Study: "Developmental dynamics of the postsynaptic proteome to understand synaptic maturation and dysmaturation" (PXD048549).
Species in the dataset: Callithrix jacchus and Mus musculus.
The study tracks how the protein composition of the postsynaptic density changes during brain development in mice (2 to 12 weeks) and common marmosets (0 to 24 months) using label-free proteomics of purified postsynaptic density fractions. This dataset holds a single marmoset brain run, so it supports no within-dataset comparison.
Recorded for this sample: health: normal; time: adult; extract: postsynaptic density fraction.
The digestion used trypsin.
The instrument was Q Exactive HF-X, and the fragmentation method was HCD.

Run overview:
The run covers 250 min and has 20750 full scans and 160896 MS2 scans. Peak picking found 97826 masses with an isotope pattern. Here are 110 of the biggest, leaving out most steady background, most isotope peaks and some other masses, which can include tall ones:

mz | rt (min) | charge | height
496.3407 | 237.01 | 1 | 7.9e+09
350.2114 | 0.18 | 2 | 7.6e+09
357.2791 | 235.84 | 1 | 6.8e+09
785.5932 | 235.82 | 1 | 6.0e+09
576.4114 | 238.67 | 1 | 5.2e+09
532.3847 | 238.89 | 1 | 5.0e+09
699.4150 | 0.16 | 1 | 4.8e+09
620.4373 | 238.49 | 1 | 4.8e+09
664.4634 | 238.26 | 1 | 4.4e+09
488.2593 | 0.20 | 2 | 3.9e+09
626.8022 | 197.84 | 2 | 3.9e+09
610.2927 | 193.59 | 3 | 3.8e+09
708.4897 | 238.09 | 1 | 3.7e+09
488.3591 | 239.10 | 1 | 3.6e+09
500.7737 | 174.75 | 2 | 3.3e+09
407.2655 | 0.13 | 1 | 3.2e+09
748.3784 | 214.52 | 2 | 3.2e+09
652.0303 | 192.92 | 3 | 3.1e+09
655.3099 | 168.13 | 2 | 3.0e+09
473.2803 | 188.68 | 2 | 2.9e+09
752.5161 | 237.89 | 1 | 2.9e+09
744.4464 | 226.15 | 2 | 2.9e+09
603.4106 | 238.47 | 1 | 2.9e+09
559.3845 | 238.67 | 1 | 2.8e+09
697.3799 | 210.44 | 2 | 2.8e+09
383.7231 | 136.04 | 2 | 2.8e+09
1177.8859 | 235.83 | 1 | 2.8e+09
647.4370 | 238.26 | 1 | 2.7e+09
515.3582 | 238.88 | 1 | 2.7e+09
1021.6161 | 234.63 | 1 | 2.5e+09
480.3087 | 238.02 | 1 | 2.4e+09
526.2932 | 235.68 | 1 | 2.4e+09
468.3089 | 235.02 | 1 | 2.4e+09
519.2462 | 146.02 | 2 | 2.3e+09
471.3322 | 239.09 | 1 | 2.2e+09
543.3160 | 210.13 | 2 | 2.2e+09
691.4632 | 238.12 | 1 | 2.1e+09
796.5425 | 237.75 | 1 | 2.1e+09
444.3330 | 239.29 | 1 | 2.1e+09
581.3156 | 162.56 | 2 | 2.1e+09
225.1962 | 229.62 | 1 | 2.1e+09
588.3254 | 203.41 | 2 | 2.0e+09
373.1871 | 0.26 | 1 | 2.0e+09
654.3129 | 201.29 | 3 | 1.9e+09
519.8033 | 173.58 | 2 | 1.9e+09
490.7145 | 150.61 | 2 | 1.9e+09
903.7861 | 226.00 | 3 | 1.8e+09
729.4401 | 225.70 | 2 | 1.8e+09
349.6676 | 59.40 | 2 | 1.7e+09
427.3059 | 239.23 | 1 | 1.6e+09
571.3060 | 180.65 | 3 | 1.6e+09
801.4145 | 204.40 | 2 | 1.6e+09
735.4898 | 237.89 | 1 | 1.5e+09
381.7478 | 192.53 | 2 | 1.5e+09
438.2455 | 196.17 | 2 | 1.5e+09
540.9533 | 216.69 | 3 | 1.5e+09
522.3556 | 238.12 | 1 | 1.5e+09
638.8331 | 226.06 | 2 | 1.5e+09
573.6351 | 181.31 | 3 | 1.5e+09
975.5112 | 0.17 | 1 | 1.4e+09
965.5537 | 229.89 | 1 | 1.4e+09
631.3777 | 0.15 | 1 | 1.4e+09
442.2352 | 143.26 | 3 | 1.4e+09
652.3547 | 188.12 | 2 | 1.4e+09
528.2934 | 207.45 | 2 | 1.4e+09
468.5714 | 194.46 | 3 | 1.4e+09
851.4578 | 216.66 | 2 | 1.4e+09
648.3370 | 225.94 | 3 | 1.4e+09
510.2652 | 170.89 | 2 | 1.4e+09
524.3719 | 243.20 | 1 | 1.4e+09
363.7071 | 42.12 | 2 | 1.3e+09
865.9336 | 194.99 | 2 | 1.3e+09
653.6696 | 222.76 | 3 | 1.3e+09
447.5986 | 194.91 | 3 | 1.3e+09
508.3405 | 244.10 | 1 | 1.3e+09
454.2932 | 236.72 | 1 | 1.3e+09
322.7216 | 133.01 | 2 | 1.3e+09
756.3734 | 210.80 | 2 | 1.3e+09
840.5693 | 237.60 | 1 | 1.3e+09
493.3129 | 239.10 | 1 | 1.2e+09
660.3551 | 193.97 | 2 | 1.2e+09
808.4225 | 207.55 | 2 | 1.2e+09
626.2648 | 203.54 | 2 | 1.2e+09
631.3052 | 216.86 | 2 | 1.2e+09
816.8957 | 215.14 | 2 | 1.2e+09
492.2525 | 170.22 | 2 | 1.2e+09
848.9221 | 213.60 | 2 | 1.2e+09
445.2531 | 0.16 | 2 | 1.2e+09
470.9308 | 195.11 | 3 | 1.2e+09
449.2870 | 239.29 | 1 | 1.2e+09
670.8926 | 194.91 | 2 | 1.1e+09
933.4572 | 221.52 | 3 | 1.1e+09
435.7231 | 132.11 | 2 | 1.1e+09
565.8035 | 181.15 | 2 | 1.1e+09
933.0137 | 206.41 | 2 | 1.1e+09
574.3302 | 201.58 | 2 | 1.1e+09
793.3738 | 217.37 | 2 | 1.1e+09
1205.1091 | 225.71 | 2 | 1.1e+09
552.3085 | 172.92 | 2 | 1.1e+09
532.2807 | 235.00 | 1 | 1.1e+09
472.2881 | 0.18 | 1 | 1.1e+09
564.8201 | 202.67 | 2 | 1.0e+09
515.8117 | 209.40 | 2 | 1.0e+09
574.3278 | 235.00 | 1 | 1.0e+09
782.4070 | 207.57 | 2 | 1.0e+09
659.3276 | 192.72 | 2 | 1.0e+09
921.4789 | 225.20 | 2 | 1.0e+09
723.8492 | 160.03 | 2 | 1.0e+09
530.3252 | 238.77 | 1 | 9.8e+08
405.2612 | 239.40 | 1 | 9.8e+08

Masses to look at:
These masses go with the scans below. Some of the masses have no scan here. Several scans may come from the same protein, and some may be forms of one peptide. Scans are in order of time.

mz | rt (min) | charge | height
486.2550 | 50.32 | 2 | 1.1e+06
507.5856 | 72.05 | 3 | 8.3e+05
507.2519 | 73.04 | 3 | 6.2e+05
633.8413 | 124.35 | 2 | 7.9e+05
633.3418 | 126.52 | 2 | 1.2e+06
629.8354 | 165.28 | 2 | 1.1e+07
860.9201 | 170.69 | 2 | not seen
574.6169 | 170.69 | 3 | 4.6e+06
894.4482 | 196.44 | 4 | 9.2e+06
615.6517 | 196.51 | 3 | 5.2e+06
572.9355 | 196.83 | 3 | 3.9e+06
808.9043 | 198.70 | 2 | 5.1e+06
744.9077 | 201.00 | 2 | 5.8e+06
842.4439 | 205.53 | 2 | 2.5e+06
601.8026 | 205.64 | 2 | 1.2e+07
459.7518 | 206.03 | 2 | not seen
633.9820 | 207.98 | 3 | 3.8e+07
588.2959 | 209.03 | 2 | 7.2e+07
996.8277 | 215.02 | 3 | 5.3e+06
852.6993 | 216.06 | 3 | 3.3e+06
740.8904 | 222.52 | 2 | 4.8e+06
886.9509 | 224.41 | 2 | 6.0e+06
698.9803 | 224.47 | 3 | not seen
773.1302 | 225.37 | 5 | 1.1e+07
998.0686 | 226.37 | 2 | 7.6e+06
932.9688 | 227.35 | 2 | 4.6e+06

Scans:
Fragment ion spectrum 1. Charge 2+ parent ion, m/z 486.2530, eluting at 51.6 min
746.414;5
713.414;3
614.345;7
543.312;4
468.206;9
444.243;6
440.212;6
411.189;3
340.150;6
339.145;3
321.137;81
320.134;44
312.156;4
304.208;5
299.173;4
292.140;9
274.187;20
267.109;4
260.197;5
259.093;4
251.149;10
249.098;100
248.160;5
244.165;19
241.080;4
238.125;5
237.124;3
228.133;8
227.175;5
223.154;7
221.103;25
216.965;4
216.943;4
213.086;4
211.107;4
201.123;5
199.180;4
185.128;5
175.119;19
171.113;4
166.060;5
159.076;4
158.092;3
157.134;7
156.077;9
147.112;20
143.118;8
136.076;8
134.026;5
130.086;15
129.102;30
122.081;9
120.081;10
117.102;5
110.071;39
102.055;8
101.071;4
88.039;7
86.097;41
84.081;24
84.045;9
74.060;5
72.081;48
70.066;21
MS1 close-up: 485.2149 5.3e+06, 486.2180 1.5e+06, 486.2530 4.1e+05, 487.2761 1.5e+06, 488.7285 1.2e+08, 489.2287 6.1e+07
Fragment matches: 70.066 = immonium P | 72.081 = immonium V | 84.045 = immonium E-H2O | 84.081 = immonium K-NH3 | 102.055 = a(1) | 129.102 = y(1)-H2O | 130.086 = y(1)-NH3 | 147.112 = y(1) | 241.080 = b(2)-H2O | 244.165 = y(2) | 259.093 = b(2) | 340.150 = b(3)-H2O | 411.189 = b(4)-H2O | 444.243 = y(4) | 543.312 = y(5) | 614.345 = y(6) | 713.414 = y(7)
Assignment: EEVAVAEPK (prob. 0.90)
Protein: Unc-13 homolog A (UNC13A, A0A8I3WWH1)

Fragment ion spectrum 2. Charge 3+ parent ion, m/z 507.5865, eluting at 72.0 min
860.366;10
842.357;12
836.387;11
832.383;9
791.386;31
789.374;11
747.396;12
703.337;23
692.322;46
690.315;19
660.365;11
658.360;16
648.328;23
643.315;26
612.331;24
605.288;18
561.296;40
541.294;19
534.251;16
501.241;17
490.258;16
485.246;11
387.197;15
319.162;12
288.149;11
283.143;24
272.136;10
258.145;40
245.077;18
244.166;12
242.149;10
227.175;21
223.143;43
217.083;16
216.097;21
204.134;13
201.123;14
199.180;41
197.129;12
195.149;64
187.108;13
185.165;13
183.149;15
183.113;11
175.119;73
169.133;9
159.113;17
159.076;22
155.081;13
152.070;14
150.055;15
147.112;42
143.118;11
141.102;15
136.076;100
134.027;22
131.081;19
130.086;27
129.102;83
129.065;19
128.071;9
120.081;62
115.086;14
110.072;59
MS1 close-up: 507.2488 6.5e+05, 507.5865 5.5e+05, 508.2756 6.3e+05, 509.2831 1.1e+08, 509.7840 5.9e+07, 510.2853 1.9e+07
Fragment matches: 129.102 = y(1)-H2O | 130.086 = y(1)-NH3 | 147.112 = y(1) | 258.145 = y(2)-NH3 | 288.149 = b(2) | 501.241 = precursor-H2O+++ | 541.294 = b(5) | 561.296 = y(5) | 612.331 = b(6) | 660.365 = y(6) | 747.396 = y(7) | 832.383 = a(8) | 842.357 = b(8)-H2O | 860.366 = b(8)
Assignment: MRPGVAC[Carboxymethyl]SVSQAQK with an M+1 precursor (prob. 0.99)
Protein: Large ribosomal subunit protein uL6 (A0A2R8MN00)

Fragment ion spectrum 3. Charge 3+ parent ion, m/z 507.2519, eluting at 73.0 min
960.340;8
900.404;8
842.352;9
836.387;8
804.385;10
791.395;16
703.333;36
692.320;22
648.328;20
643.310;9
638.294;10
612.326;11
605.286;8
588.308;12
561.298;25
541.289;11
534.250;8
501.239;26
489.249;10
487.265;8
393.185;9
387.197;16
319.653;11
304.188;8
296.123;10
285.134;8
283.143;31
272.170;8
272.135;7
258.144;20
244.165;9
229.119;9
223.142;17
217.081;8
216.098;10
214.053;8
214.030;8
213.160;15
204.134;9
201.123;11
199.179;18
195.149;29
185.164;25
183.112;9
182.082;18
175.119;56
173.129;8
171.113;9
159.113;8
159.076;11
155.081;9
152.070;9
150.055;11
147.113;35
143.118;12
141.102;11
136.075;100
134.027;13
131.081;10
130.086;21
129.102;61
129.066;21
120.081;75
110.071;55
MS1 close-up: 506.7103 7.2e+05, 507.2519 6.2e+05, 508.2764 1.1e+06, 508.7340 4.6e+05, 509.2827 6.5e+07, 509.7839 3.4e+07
Fragment matches: 129.102 = y(1)-H2O | 130.086 = y(1)-NH3 | 147.113 = y(1) | 258.144 = y(2)-NH3 | 501.239 = precursor-H2O+++ | 541.289 = b(5) | 561.298 = y(5) | 612.326 = b(6) | 842.352 = b(8)-H2O
Assignment: MRPGVAC[Carboxymethyl]SVSQAQK (prob. 0.90)
Protein: Large ribosomal subunit protein uL6 (A0A2R8MN00)

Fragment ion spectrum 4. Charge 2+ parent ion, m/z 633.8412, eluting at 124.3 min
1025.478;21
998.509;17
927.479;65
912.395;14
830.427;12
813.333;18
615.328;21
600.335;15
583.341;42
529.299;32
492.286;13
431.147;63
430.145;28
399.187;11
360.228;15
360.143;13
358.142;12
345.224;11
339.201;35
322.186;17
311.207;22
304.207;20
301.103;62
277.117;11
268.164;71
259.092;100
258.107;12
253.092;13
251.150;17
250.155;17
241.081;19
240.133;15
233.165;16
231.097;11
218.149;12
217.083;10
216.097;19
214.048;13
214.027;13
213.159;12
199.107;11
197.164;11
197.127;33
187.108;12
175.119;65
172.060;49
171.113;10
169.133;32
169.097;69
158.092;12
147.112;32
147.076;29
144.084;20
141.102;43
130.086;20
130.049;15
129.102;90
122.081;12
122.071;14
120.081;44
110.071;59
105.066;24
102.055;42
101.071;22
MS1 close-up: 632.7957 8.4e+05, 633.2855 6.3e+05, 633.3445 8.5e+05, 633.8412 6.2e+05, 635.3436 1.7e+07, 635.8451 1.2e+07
Fragment matches: 102.055 = immonium E | 129.102 = y(1)-H2O | 130.086 = y(1)-NH3 | 141.102 = a(2) | 147.112 = y(1) | 169.097 = b(2) | 218.149 = y(2) | 250.155 = b(3)-H2O | 268.164 = b(3) | 311.207 = a(4) | 339.201 = b(4) | 399.187 = internal-APTE | 529.299 = y(5) | 600.335 = y(6) | 830.427 = y(8) | 927.479 = y(9) | 998.509 = y(10)
Assignment: APVAPTEAPDVAK with an M+1 precursor (prob. 0.99)
Protein: Unc-13 homolog A (UNC13A, A0A8I3WWH1)

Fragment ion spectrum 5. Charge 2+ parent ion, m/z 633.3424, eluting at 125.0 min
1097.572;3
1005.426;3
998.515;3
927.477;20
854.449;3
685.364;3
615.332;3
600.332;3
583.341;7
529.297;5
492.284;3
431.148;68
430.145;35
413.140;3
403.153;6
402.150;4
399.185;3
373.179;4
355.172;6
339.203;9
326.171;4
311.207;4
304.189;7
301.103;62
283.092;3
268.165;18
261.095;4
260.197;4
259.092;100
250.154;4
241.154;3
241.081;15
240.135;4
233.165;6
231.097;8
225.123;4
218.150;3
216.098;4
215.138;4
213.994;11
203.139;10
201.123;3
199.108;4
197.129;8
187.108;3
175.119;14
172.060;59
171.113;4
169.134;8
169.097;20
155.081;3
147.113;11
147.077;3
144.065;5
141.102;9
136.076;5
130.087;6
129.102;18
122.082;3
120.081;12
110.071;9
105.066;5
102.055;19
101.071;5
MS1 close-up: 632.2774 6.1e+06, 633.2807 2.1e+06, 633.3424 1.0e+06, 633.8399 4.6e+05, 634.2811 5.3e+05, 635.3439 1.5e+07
Fragment matches: 102.055 = immonium E | 129.102 = y(1)-H2O | 130.087 = y(1)-NH3 | 141.102 = a(2) | 147.113 = y(1) | 169.097 = b(2) | 201.123 = y(2)-NH3 | 218.150 = y(2) | 250.154 = b(3)-H2O | 268.165 = b(3) | 311.207 = a(4) | 339.203 = b(4) | 529.297 = y(5) | 600.332 = y(6) | 927.477 = y(9) | 998.515 = y(10)
Assignment: APVAPTEAPDVAK (prob. 0.99)
Protein: Unc-13 homolog A (UNC13A, A0A8I3WWH1)

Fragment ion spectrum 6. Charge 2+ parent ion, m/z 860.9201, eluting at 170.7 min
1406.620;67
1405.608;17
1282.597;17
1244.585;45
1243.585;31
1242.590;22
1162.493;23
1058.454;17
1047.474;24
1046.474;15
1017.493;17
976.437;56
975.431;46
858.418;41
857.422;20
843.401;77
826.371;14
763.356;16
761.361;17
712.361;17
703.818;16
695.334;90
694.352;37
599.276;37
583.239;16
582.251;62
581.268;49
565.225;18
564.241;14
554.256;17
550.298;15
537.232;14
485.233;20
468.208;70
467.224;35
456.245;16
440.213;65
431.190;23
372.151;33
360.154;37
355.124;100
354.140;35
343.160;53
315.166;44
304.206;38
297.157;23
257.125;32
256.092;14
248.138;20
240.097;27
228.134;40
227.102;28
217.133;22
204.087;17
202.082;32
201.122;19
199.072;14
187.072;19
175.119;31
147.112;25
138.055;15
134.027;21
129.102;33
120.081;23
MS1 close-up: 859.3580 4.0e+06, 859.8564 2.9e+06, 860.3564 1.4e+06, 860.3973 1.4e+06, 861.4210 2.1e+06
Fragment matches: 120.081 = immonium F | 129.102 = y(1)-H2O | 147.112 = y(1) | 201.122 = y(2)-NH3 | 550.298 = y(5) | 1058.454 = b(10) | 1282.597 = y(12)
Assignment: LTSHSDGTQMIFNAAK (prob. 0.85)
Protein: Unc-13 homolog A (UNC13A, A0A8I3WWH1)
Looks chimeric with: NSLPFDAPDSSQEGQK (2+), giving 202.082 = b(2) | 315.166 = b(3) | 763.356 = y(7) | 975.431 = y(9) | 1046.474 = y(10)

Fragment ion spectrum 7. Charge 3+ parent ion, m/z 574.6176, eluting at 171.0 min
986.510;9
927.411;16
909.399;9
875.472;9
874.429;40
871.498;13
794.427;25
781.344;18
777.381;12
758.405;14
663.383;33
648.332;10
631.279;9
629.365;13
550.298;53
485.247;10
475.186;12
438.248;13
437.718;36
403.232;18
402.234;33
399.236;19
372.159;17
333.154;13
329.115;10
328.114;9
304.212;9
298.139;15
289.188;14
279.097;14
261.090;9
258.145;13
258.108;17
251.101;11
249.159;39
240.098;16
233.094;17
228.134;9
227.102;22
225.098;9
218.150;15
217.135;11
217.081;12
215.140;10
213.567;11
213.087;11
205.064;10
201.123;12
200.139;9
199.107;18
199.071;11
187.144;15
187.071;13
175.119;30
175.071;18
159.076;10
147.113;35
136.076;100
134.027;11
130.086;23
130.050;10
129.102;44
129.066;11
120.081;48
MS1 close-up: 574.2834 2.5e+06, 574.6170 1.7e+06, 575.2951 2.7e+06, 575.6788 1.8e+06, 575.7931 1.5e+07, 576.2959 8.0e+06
Fragment matches: 120.081 = immonium F | 129.102 = y(1)-H2O | 130.086 = y(1)-NH3 | 147.113 = y(1) | 187.144 = a(2) | 200.139 = y(2)-H2O | 201.123 = y(2)-NH3 | 215.140 = b(2) | 218.150 = y(2) | 289.188 = y(3) | 333.154 = internal-FNA | 403.232 = y(4) | 550.298 = y(5) | 663.383 = y(6) | 781.344 = b(8)-H2O | 794.427 = y(7) | 909.399 = b(9)-H2O | 927.411 = b(9)
Assignment: LTSHSDGTQMIFNAAK with an M+1 precursor (prob. 0.99)
Protein: Unc-13 homolog A (UNC13A, A0A8I3WWH1)

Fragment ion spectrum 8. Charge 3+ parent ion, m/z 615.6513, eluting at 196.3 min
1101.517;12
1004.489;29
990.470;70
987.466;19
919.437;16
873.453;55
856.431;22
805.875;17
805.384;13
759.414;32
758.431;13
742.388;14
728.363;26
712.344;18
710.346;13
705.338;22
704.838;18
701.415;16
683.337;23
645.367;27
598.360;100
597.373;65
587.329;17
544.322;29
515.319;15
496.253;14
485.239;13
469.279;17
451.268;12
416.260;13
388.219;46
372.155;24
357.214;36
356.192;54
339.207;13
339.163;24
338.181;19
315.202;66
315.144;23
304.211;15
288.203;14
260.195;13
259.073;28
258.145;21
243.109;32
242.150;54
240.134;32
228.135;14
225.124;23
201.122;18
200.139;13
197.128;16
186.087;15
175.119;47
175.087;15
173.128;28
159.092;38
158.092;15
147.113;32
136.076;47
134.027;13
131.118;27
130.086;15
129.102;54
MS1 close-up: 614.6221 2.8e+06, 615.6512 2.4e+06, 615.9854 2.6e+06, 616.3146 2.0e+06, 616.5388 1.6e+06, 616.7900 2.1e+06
Fragment matches: 158.092 = y(1)-NH3 | 175.119 = y(1) | 240.134 = b(2)-H2O | 258.145 = b(2) | 288.203 = y(2) | 339.207 = b(3)-H2O | 357.214 = b(3) | 416.260 = y(3) | 485.239 = internal-PC[Carboxymethyl]IL | 544.322 = y(4) | 645.367 = y(5) | 710.346 = b(6)-H2O | 728.363 = b(6) | 742.388 = y(6)-NH3 | 759.414 = y(6) | 856.431 = y(7)-NH3 | 873.453 = y(7) | 987.466 = y(8)-NH3 | 1004.489 = y(8)
Assignment: EKVPC[Carboxymethyl]ILMNNTQQLR (prob. 0.99)
Protein: Unc-13 homolog A (UNC13A, A0A8I3WWH1)
Looks chimeric with: LQAC[Carboxymethyl]GWSLPAK (2+), giving 147.113 = y(1) | 242.150 = b(2) | 315.202 = y(3) | 515.319 = y(5) | 919.437 = y(8) | 990.470 = y(9)

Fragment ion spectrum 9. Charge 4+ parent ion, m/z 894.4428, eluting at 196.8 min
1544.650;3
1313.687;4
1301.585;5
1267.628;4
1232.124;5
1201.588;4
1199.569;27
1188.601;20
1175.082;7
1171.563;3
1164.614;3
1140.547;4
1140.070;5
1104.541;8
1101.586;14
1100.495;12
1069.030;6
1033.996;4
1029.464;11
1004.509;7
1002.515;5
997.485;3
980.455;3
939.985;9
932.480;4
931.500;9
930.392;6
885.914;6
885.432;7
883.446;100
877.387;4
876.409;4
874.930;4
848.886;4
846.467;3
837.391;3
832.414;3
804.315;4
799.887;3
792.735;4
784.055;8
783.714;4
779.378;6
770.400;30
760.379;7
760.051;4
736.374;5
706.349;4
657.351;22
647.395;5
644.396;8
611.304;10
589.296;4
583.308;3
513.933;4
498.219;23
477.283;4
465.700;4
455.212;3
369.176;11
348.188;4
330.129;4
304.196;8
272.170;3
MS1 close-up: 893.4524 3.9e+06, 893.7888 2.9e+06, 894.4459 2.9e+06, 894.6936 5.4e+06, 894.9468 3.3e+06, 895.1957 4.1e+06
Fragment matches: 272.170 = y(2) | 330.129 = internal-AEE | 369.176 = internal-PAAE | 455.212 = internal-PEEV | 498.219 = internal-PAAEE | 513.933 = y(13)+++ | 589.296 = y(15)+++ | 611.304 = internal-PAAEEI | 647.395 = b(7)-H3PO4 | 657.351 = y(11)++ | 760.379 = y(20)+++ | 770.400 = y(13)++ | 792.735 = y(21)+++ | 848.886 = b(16)++ | 874.930 = y(15)-NH3++ | 883.446 = y(15)++ | 939.985 = y(16)++ | 1002.515 = b(10)-H3PO4 | 1004.509 = y(17)++ | 1069.030 = y(18)++ | 1100.495 = b(10) | 1101.586 = b(11)-H3PO4 | 1104.541 = y(19)++ | 1140.070 = y(20)++ | 1188.601 = y(21)++ | 1199.569 = b(11) | 1313.687 = y(11)
Assignment: VAPKPAT[Phospho]PEEVPAAEEIPEPEPPKAEESFRPR (prob. 0.80)
Protein: Unc-13 homolog A (UNC13A, A0A8I3WWH1), if the peptide is right

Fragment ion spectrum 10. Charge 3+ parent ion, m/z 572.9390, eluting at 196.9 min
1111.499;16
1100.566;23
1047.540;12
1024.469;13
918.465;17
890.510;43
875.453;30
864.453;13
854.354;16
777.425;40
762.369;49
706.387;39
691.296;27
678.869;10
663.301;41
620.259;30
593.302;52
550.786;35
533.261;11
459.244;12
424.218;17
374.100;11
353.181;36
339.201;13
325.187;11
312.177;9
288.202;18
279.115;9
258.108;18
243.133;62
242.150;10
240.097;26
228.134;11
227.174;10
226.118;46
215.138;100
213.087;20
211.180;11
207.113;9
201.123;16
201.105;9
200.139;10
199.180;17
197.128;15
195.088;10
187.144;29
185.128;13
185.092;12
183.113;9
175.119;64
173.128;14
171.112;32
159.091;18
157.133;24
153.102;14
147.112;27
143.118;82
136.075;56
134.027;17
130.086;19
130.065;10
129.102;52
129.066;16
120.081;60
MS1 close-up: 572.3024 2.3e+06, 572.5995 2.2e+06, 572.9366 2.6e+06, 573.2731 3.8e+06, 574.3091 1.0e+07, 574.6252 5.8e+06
Fragment matches: 136.075 = immonium Y | 175.119 = y(1) | 215.138 = a(2) | 243.133 = b(2) | 339.201 = internal-PQI | 374.100 = internal-C[Carboxymethyl]PD | 550.786 = y(9)++ | 663.301 = y(5) | 762.369 = y(6) | 875.453 = y(7) | 1100.566 = y(9)
Assignment: LEC[Carboxymethyl]PDPQIVGHYMR with an M+1 precursor (prob. 0.90)
Protein: Unc-13 homolog A (UNC13A, A0A8I3WWH1)

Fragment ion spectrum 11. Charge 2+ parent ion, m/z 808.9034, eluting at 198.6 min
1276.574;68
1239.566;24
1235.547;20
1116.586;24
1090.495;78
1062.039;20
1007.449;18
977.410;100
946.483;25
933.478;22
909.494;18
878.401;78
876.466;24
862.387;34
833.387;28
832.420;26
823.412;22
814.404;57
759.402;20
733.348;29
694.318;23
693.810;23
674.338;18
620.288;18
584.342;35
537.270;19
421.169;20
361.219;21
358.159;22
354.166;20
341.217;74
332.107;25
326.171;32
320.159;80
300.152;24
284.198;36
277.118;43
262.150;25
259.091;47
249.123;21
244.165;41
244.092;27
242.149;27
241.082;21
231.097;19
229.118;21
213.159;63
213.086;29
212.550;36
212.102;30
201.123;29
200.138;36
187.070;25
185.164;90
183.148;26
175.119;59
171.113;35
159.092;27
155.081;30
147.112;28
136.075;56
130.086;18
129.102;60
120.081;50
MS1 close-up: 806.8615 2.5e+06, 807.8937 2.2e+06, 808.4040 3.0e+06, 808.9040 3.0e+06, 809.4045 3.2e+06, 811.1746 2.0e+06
Fragment matches: 159.092 = immonium W | 175.119 = y(1) | 185.164 = a(2) | 213.159 = b(2) | 262.150 = y(2) | 341.217 = b(3) | 358.159 = internal-LDE | 361.219 = y(3) | 693.810 = y(11)-H2O++ | 694.318 = y(11)-H2O++ 13C | 733.348 = y(6) | 862.387 = y(7) | 977.410 = y(8) | 1090.495 = y(9) | 1276.574 = y(10)
Assignment: VIQWLDENEEVSR (prob. 0.99)
Protein: Unc-13 homolog A (UNC13A, A0A8I3WWH1)

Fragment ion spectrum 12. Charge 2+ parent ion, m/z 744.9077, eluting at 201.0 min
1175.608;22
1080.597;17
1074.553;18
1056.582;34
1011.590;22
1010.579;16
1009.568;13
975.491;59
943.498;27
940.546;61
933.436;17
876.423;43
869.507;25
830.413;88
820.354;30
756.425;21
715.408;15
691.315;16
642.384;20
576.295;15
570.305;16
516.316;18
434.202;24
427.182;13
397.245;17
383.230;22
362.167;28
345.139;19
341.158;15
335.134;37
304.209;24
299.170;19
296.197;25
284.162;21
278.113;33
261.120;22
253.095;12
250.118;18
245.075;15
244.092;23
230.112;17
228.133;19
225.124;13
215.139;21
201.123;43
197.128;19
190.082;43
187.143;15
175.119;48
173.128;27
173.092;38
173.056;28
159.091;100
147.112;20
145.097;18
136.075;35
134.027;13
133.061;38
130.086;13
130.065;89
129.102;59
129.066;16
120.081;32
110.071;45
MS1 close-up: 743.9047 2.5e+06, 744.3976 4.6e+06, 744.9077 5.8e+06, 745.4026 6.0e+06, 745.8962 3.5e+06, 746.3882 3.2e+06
Fragment matches: 129.102 = y(1)-H2O | 130.086 = y(1)-NH3 | 147.112 = y(1) | 173.128 = a(2) | 201.123 = b(2) | 296.197 = b(3)-H2O | 397.245 = b(4)-H2O | 516.316 = y(5) | 715.408 = y(7) | 876.423 = y(8) | 975.491 = y(9) | 1074.553 = y(10) | 1175.608 = y(11)
Assignment: ISITVVC[Carboxymethyl]AQGLQAK (prob. 0.99)
Protein: Unc-13 homolog A (UNC13A, A0A8I3WWH1)

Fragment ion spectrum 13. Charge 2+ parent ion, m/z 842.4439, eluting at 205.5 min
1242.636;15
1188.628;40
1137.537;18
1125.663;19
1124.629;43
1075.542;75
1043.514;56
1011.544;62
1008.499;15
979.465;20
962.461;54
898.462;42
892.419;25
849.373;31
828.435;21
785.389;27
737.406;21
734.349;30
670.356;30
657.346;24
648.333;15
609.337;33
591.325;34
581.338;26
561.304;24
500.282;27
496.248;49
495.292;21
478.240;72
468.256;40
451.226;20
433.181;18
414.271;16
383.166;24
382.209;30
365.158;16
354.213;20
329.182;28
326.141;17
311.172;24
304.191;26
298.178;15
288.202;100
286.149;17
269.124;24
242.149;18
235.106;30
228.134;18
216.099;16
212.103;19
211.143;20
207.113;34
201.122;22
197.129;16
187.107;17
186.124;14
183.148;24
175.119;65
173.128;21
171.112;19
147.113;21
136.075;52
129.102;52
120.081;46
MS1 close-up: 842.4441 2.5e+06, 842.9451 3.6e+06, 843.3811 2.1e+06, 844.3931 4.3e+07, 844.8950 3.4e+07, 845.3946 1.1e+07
Fragment matches: 175.119 = y(1) | 212.103 = b(3) | 228.134 = internal-GGL | 269.124 = b(4) | 288.202 = y(2) | 326.141 = b(5) | 365.158 = b(6)-H2O | 382.209 = internal-PGGGL | 383.166 = b(6) | 468.256 = a(7) | 478.240 = b(7)-H2O | 495.292 = internal-PGGGLI | 496.248 = b(7) | 500.282 = y(4) | 581.338 = a(8) | 591.325 = b(8)-H2O | 609.337 = b(8) | 734.349 = y(6) | 849.373 = y(7) | 898.462 = y(8)-CH4SO | 962.461 = y(8) | 1011.544 = y(9)-CH4SO | 1075.542 = y(9) | 1124.629 = y(10)-CH4SO | 1188.628 = y(10)
Assignment: GGPGGGLIIIDSM[Oxidation]PDIR (prob. 0.99)
Protein: Unc-13 homolog A (UNC13A, A0A8I3WWH1)

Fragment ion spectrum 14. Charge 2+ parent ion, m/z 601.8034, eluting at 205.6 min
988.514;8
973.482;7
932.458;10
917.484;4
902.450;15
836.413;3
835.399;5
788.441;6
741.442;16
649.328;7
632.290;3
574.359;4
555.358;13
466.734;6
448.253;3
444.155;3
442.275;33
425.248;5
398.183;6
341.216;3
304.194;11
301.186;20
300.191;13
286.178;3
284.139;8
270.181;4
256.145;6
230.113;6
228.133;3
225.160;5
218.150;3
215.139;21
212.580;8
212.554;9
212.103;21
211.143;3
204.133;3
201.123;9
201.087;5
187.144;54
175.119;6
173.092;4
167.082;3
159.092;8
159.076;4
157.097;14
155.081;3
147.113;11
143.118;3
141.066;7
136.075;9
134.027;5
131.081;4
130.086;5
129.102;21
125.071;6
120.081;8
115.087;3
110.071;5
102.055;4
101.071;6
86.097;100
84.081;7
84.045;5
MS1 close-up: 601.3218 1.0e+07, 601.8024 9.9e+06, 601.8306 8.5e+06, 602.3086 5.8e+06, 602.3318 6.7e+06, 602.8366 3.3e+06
Fragment matches: 86.097 = immonium L/I | 131.081 = a(2) | 141.066 = b(2)-H2O | 159.076 = b(2) | 159.092 = immonium W | 175.119 = y(1) | 212.103 = b(3)-H2O | 230.113 = b(3) | 425.248 = y(4)-NH3 | 442.275 = y(4) | 444.155 = b(5)-H2O | 555.358 = y(5) | 741.442 = y(6) | 902.450 = y(7) | 973.482 = y(8)
Assignment: GTAAC[Carboxymethyl]WLPLGR (prob. 0.99)
Protein: Unc-13 homolog A (UNC13A, A0A8I3WWH1)

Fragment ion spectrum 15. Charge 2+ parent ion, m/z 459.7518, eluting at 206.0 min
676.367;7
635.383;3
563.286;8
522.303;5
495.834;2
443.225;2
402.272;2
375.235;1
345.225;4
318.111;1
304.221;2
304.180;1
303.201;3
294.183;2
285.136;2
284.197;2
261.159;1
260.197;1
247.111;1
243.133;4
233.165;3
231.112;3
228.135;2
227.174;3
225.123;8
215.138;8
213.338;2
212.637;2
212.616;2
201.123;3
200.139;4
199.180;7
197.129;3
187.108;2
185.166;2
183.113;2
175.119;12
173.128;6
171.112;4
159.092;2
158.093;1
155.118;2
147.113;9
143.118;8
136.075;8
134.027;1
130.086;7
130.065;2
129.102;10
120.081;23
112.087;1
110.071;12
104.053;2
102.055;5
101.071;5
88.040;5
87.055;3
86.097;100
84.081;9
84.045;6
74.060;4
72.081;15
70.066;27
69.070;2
Fragment matches: 72.081 = immonium V | 84.081 = immonium K-NH3 | 86.097 = immonium L/I | 102.055 = a(1) | 129.102 = y(1)-H2O | 130.086 = y(1)-NH3 | 147.113 = y(1) | 199.180 = internal-LL-CO | 215.138 = a(2) | 225.123 = b(2)-H2O | 227.174 = internal-LL | 243.133 = b(2) | 303.201 = y(3) | 318.111 = internal-C[Carboxymethyl]VG | 402.272 = y(4) | 563.286 = y(5) | 676.367 = y(6)
Assignment: [Acetyl]-SLLC[Carboxymethyl]VGVK (prob. 0.99)
Protein: Unc-13 homolog A (UNC13A, A0A8I3WWH1)

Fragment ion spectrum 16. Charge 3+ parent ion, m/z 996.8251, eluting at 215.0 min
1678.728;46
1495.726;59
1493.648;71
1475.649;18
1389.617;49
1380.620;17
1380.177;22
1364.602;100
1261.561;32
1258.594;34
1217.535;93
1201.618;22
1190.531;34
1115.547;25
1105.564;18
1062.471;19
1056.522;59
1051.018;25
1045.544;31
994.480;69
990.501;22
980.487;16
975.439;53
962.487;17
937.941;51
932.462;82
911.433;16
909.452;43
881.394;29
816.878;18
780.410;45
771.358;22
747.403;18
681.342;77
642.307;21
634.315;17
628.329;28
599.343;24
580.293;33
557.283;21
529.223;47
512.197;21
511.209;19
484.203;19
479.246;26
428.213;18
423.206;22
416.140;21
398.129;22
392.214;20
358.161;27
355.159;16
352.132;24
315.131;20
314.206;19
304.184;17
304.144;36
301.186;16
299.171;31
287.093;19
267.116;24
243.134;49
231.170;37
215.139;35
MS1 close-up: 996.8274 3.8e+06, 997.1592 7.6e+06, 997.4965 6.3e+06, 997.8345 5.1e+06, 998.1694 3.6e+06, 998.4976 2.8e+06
Fragment matches: 231.170 = y(2) | 304.144 = b(2) | 358.161 = internal-DEL | 416.140 = internal-EGND | 557.283 = b(5) | 628.329 = b(6) | 816.878 = b(15)++ | 881.394 = b(16)++ | 937.941 = b(17)++ | 975.439 = b(9) | 994.480 = b(18)++ | 1051.018 = b(19)++ | 1062.471 = b(10) | 1115.547 = b(20)++ | 1190.531 = b(11) | 1258.594 = b(23)++ | 1261.561 = b(12) | 1389.617 = b(13)
Assignment: M[Oxidation]RPGVAC[Carboxymethyl]SVSQAQKDELILEGNDIELV (prob. 0.98)
Protein: Large ribosomal subunit protein uL6 (A0A2R8MN00)

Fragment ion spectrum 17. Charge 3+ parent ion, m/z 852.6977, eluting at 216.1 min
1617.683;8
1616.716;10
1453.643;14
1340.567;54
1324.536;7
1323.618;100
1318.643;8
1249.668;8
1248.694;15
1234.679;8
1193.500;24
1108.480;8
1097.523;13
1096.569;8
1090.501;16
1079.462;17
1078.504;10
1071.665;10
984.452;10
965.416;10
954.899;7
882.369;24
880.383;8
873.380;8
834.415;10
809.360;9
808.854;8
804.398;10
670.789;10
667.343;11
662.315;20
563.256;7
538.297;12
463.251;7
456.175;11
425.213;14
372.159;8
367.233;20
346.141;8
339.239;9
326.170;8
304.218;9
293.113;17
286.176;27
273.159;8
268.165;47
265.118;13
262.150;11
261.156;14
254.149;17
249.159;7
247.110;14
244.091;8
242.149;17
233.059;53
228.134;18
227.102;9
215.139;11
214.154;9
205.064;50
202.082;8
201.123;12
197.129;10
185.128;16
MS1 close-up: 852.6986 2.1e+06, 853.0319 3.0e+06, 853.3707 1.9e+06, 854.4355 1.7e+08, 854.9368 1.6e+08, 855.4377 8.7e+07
Fragment matches: 205.064 = a(2) | 233.059 = b(2) | 262.150 = y(2) | 346.141 = b(3) | 425.213 = y(3) | 456.175 = internal-YEY | 538.297 = y(4) | 667.343 = y(5) | 670.789 = y(10)++ | 804.398 = y(6) | 808.854 = y(12)++ | 809.360 = y(12)++ 13C | 873.380 = y(13)++ | 965.416 = y(7) | 1079.462 = y(8) | 1193.500 = y(9) | 1340.567 = y(10) | 1453.643 = y(11) | 1616.716 = y(12)
Assignment: AC[Carboxymethyl]LNSTYEYIFNNC[Carboxymethyl]HELYSR (prob. 0.99)
Protein: Unc-13 homolog A (UNC13A, A0A8I3WWH1)

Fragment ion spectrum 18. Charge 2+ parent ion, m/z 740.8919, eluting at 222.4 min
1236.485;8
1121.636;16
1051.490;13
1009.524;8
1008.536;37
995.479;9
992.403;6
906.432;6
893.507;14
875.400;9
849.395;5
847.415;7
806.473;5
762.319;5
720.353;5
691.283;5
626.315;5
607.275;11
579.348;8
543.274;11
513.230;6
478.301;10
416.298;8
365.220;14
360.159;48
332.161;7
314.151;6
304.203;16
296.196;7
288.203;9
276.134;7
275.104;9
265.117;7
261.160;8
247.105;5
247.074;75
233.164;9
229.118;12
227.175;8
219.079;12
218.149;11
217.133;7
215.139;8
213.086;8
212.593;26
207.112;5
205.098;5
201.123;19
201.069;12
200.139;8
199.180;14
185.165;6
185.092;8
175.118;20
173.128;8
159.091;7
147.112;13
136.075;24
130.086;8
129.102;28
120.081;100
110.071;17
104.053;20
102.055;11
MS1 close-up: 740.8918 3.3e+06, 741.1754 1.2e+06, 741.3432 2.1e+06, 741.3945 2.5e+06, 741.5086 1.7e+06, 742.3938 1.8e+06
Fragment matches: 104.053 = immonium M | 120.081 = immonium F | 129.102 = y(1)-H2O | 130.086 = y(1)-NH3 | 147.112 = y(1) | 199.180 = internal-LL-CO | 200.139 = y(2)-H2O | 201.123 = y(2)-NH3 | 215.139 = internal-LT | 218.149 = y(2) | 219.079 = a(2) | 227.175 = internal-LL | 229.118 = internal-DL | 233.164 = internal-LF-CO | 247.074 = b(2) | 261.160 = internal-LF | 332.161 = a(3) | 360.159 = b(3) | 365.220 = y(3) | 478.301 = y(4) | 579.348 = y(5) | 806.473 = y(7) | 893.507 = y(8) | 1008.536 = y(9)
Assignment: MDLLDSNLTLFAK (prob. 0.99)
Protein: Unc-13 homolog A (UNC13A, A0A8I3WWH1)

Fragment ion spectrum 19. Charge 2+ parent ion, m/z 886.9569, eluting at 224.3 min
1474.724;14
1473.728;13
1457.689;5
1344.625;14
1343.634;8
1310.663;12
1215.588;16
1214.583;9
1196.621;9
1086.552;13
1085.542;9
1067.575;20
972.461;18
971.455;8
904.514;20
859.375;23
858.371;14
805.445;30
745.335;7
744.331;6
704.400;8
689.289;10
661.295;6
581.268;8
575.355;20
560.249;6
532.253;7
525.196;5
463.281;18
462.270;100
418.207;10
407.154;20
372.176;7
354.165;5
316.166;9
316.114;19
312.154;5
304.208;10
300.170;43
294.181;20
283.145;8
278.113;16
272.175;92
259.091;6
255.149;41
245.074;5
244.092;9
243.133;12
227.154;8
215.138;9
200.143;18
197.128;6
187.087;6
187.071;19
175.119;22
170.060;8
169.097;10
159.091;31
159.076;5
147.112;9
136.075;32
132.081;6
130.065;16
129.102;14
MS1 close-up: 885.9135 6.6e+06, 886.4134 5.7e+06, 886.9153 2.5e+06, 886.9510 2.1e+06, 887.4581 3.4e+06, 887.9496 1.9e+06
Fragment matches: 129.102 = y(1)-H2O | 136.075 = immonium Y | 147.112 = y(1) | 159.091 = immonium W | 169.097 = internal-PA | 215.138 = internal-EL-CO | 243.133 = internal-EL | 244.092 = internal-NE | 272.175 = a(2) | 278.113 = internal-YN | 294.181 = y(2) | 300.170 = b(2) | 316.166 = internal-PAF | 407.154 = internal-YNE | 462.270 = y(4) | 560.249 = b(4)-NH3 | 575.355 = y(5) | 689.289 = b(5)-NH3 | 704.400 = y(6) | 805.445 = y(7) | 904.514 = y(8) | 1067.575 = y(9) | 1196.621 = y(10) | 1310.663 = y(11) | 1473.728 = y(12) | 1474.724 = y(12) 13C
Assignment: WLYNEYVTELPAFK (prob. 0.90)
Protein: Unc-13 homolog A (UNC13A, A0A8I3WWH1)

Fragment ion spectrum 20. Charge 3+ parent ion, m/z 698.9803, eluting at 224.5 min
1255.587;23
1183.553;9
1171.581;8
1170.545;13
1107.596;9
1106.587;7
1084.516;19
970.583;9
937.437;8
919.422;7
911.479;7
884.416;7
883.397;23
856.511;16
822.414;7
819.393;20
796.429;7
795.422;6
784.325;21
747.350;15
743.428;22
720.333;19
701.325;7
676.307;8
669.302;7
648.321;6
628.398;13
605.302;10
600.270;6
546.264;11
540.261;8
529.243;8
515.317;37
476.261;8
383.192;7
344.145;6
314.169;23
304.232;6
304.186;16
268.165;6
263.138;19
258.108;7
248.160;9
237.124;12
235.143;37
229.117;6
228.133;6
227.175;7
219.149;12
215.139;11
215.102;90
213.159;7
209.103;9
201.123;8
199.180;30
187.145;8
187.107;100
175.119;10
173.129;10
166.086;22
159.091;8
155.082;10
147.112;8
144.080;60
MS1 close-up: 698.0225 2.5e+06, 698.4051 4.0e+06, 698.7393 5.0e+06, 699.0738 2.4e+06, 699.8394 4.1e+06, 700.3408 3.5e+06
Fragment matches: 175.119 = y(1) | 235.143 = a(2) | 263.138 = b(2) | 476.261 = y(4)-CH4SO | 540.261 = y(4) | 605.302 = y(5)-CH4SO | 669.302 = y(5) | 720.333 = y(6)-CH4SO | 784.325 = y(6) | 883.397 = y(7)
Assignment: VYYDETAQEIVDEFAM[Oxidation]R (prob. 0.90)
Protein: Unc-13 homolog A (UNC13A, A0A8I3WWH1)

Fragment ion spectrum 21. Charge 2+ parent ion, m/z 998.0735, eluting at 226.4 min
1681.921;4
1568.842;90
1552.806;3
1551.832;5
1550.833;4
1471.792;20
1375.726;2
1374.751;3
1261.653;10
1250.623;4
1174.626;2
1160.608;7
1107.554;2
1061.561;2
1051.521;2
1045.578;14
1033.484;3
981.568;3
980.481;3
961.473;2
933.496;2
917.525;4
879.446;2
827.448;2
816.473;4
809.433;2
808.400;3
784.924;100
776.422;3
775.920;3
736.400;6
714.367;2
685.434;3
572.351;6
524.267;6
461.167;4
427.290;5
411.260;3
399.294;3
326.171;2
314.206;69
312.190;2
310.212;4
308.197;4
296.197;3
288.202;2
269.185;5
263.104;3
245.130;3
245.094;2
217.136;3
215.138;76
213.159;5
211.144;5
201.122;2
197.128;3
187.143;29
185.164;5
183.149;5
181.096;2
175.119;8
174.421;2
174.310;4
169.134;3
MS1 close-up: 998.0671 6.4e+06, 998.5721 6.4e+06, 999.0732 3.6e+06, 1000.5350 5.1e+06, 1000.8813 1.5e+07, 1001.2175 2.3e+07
Fragment matches: 175.119 = y(1) | 183.149 = internal-LP-CO | 185.164 = internal-IV-CO | 187.143 = a(2) | 197.128 = b(2)-H2O | 211.144 = internal-LP | 213.159 = internal-IV | 215.138 = b(2) | 217.136 = internal-MI-CO | 245.130 = internal-MI | 288.202 = y(2) | 296.197 = b(3)-H2O | 308.197 = internal-LPP | 310.212 = internal-VLP | 312.190 = internal-PLT | 314.206 = b(3) | 399.294 = a(4) | 427.290 = b(4) | 524.267 = internal-PPLTD | 572.351 = y(5) | 685.434 = y(6) | 736.400 = y(13)++ | 775.920 = y(14)-H2O++ | 776.422 = y(14)-H2O++ 13C | 784.924 = y(14)++ | 816.473 = y(7) | 917.525 = y(8) | 1045.578 = y(9) | 1160.608 = y(10) | 1261.653 = y(11) | 1471.792 = y(13) | 1550.833 = y(14)-H2O | 1551.832 = y(14)-H2O 13C | 1568.842 = y(14) | 1681.921 = y(15)
Assignment: TIVLPPLTDQTMIGNLLR (prob. 0.99)
Protein: Unc-13 homolog A (UNC13A, A0A8I3WWH1)

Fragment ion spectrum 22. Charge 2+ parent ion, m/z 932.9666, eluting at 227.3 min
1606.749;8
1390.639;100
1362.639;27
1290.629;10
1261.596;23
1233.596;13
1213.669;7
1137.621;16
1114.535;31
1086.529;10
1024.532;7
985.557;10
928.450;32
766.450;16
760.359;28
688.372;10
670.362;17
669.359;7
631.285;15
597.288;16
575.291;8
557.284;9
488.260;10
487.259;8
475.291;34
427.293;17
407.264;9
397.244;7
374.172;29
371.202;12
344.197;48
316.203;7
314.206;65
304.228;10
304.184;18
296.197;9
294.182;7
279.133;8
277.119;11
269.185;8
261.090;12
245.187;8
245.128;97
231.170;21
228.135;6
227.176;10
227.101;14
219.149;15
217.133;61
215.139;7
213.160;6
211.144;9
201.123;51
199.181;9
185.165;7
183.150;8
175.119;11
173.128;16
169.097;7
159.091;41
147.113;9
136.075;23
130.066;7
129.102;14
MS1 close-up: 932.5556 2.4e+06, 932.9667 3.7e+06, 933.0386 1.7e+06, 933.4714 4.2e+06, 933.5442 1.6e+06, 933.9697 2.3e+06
Fragment matches: 136.075 = immonium Y | 159.091 = immonium W | 213.160 = y(2)-H2O | 231.170 = y(2) | 344.197 = internal-PFV | 371.202 = b(3) | 374.172 = internal-FEP | 475.291 = y(4) | 631.285 = internal-PAWFE | 760.359 = b(6) | 928.450 = b(8) | 1086.529 = a(9) | 1114.535 = b(9) | 1233.596 = a(10) | 1261.596 = b(10) | 1362.639 = a(11) | 1390.639 = b(11)
Assignment: DRVPEYPAWFEPFVI (prob. 0.99)
Protein: Unc-13 homolog A (UNC13A, A0A8I3WWH1)

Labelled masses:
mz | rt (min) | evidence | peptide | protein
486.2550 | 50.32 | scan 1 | EEVAVAEPK | UNC13A
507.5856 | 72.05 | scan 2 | MRPGVAC[Carboxymethyl]SVSQAQK with an M+1 precursor | Large ribosomal subunit protein uL6 (A0A2R8MN00)
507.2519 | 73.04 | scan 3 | MRPGVAC[Carboxymethyl]SVSQAQK | Large ribosomal subunit protein uL6 (A0A2R8MN00)
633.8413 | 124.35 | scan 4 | APVAPTEAPDVAK with an M+1 precursor | UNC13A
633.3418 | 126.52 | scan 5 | APVAPTEAPDVAK | UNC13A
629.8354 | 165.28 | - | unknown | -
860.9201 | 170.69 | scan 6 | LTSHSDGTQMIFNAAK | UNC13A
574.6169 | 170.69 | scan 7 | LTSHSDGTQMIFNAAK with an M+1 precursor | UNC13A
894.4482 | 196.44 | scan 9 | VAPKPAT[Phospho]PEEVPAAEEIPEPEPPKAEESFRPR (uncertain) | UNC13A, if the peptide is right
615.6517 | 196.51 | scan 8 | EKVPC[Carboxymethyl]ILMNNTQQLR | UNC13A
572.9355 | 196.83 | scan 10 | LEC[Carboxymethyl]PDPQIVGHYMR with an M+1 precursor | UNC13A
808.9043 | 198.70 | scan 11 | VIQWLDENEEVSR | UNC13A
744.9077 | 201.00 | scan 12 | ISITVVC[Carboxymethyl]AQGLQAK | UNC13A
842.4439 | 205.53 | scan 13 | GGPGGGLIIIDSM[Oxidation]PDIR | UNC13A
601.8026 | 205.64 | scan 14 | GTAAC[Carboxymethyl]WLPLGR | UNC13A
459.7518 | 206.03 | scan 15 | [Acetyl]-SLLC[Carboxymethyl]VGVK | UNC13A
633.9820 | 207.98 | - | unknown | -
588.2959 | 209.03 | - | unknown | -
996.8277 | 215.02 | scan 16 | M[Oxidation]RPGVAC[Carboxymethyl]SVSQAQKDELILEGNDIELV | Large ribosomal subunit protein uL6 (A0A2R8MN00)
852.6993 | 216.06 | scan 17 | AC[Carboxymethyl]LNSTYEYIFNNC[Carboxymethyl]HELYSR | UNC13A
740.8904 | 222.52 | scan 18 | MDLLDSNLTLFAK | UNC13A
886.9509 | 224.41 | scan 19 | WLYNEYVTELPAFK | UNC13A
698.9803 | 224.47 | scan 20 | VYYDETAQEIVDEFAM[Oxidation]R | UNC13A
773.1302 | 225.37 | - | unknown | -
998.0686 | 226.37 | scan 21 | TIVLPPLTDQTMIGNLLR | UNC13A
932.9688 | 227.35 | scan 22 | DRVPEYPAWFEPFVI | UNC13A

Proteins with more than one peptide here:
- Scans 1, 4, 5, 6, 7, 8, 10, 11, 12, 13, 14, 15, 17, 18, 19, 20, 21 and 22: 16 peptides of Unc-13 homolog A (UNC13A, A0A8I3WWH1). These scans cover residues 2-9, 361-369, 387-399, 478-494, 677-690, 851-867, 1001-1020, 1121-1160, 1205-1218, 1248-1262, 1351-1363, 1388-1405, 1418-1433 and 1665-1675 of its 1721 residues. Scan 9 may belong here too.
- Scans 2, 3 and 16: 2 peptides of Large ribosomal subunit protein uL6 (A0A2R8MN00). These scans cover residues 128-154 of its 192 residues.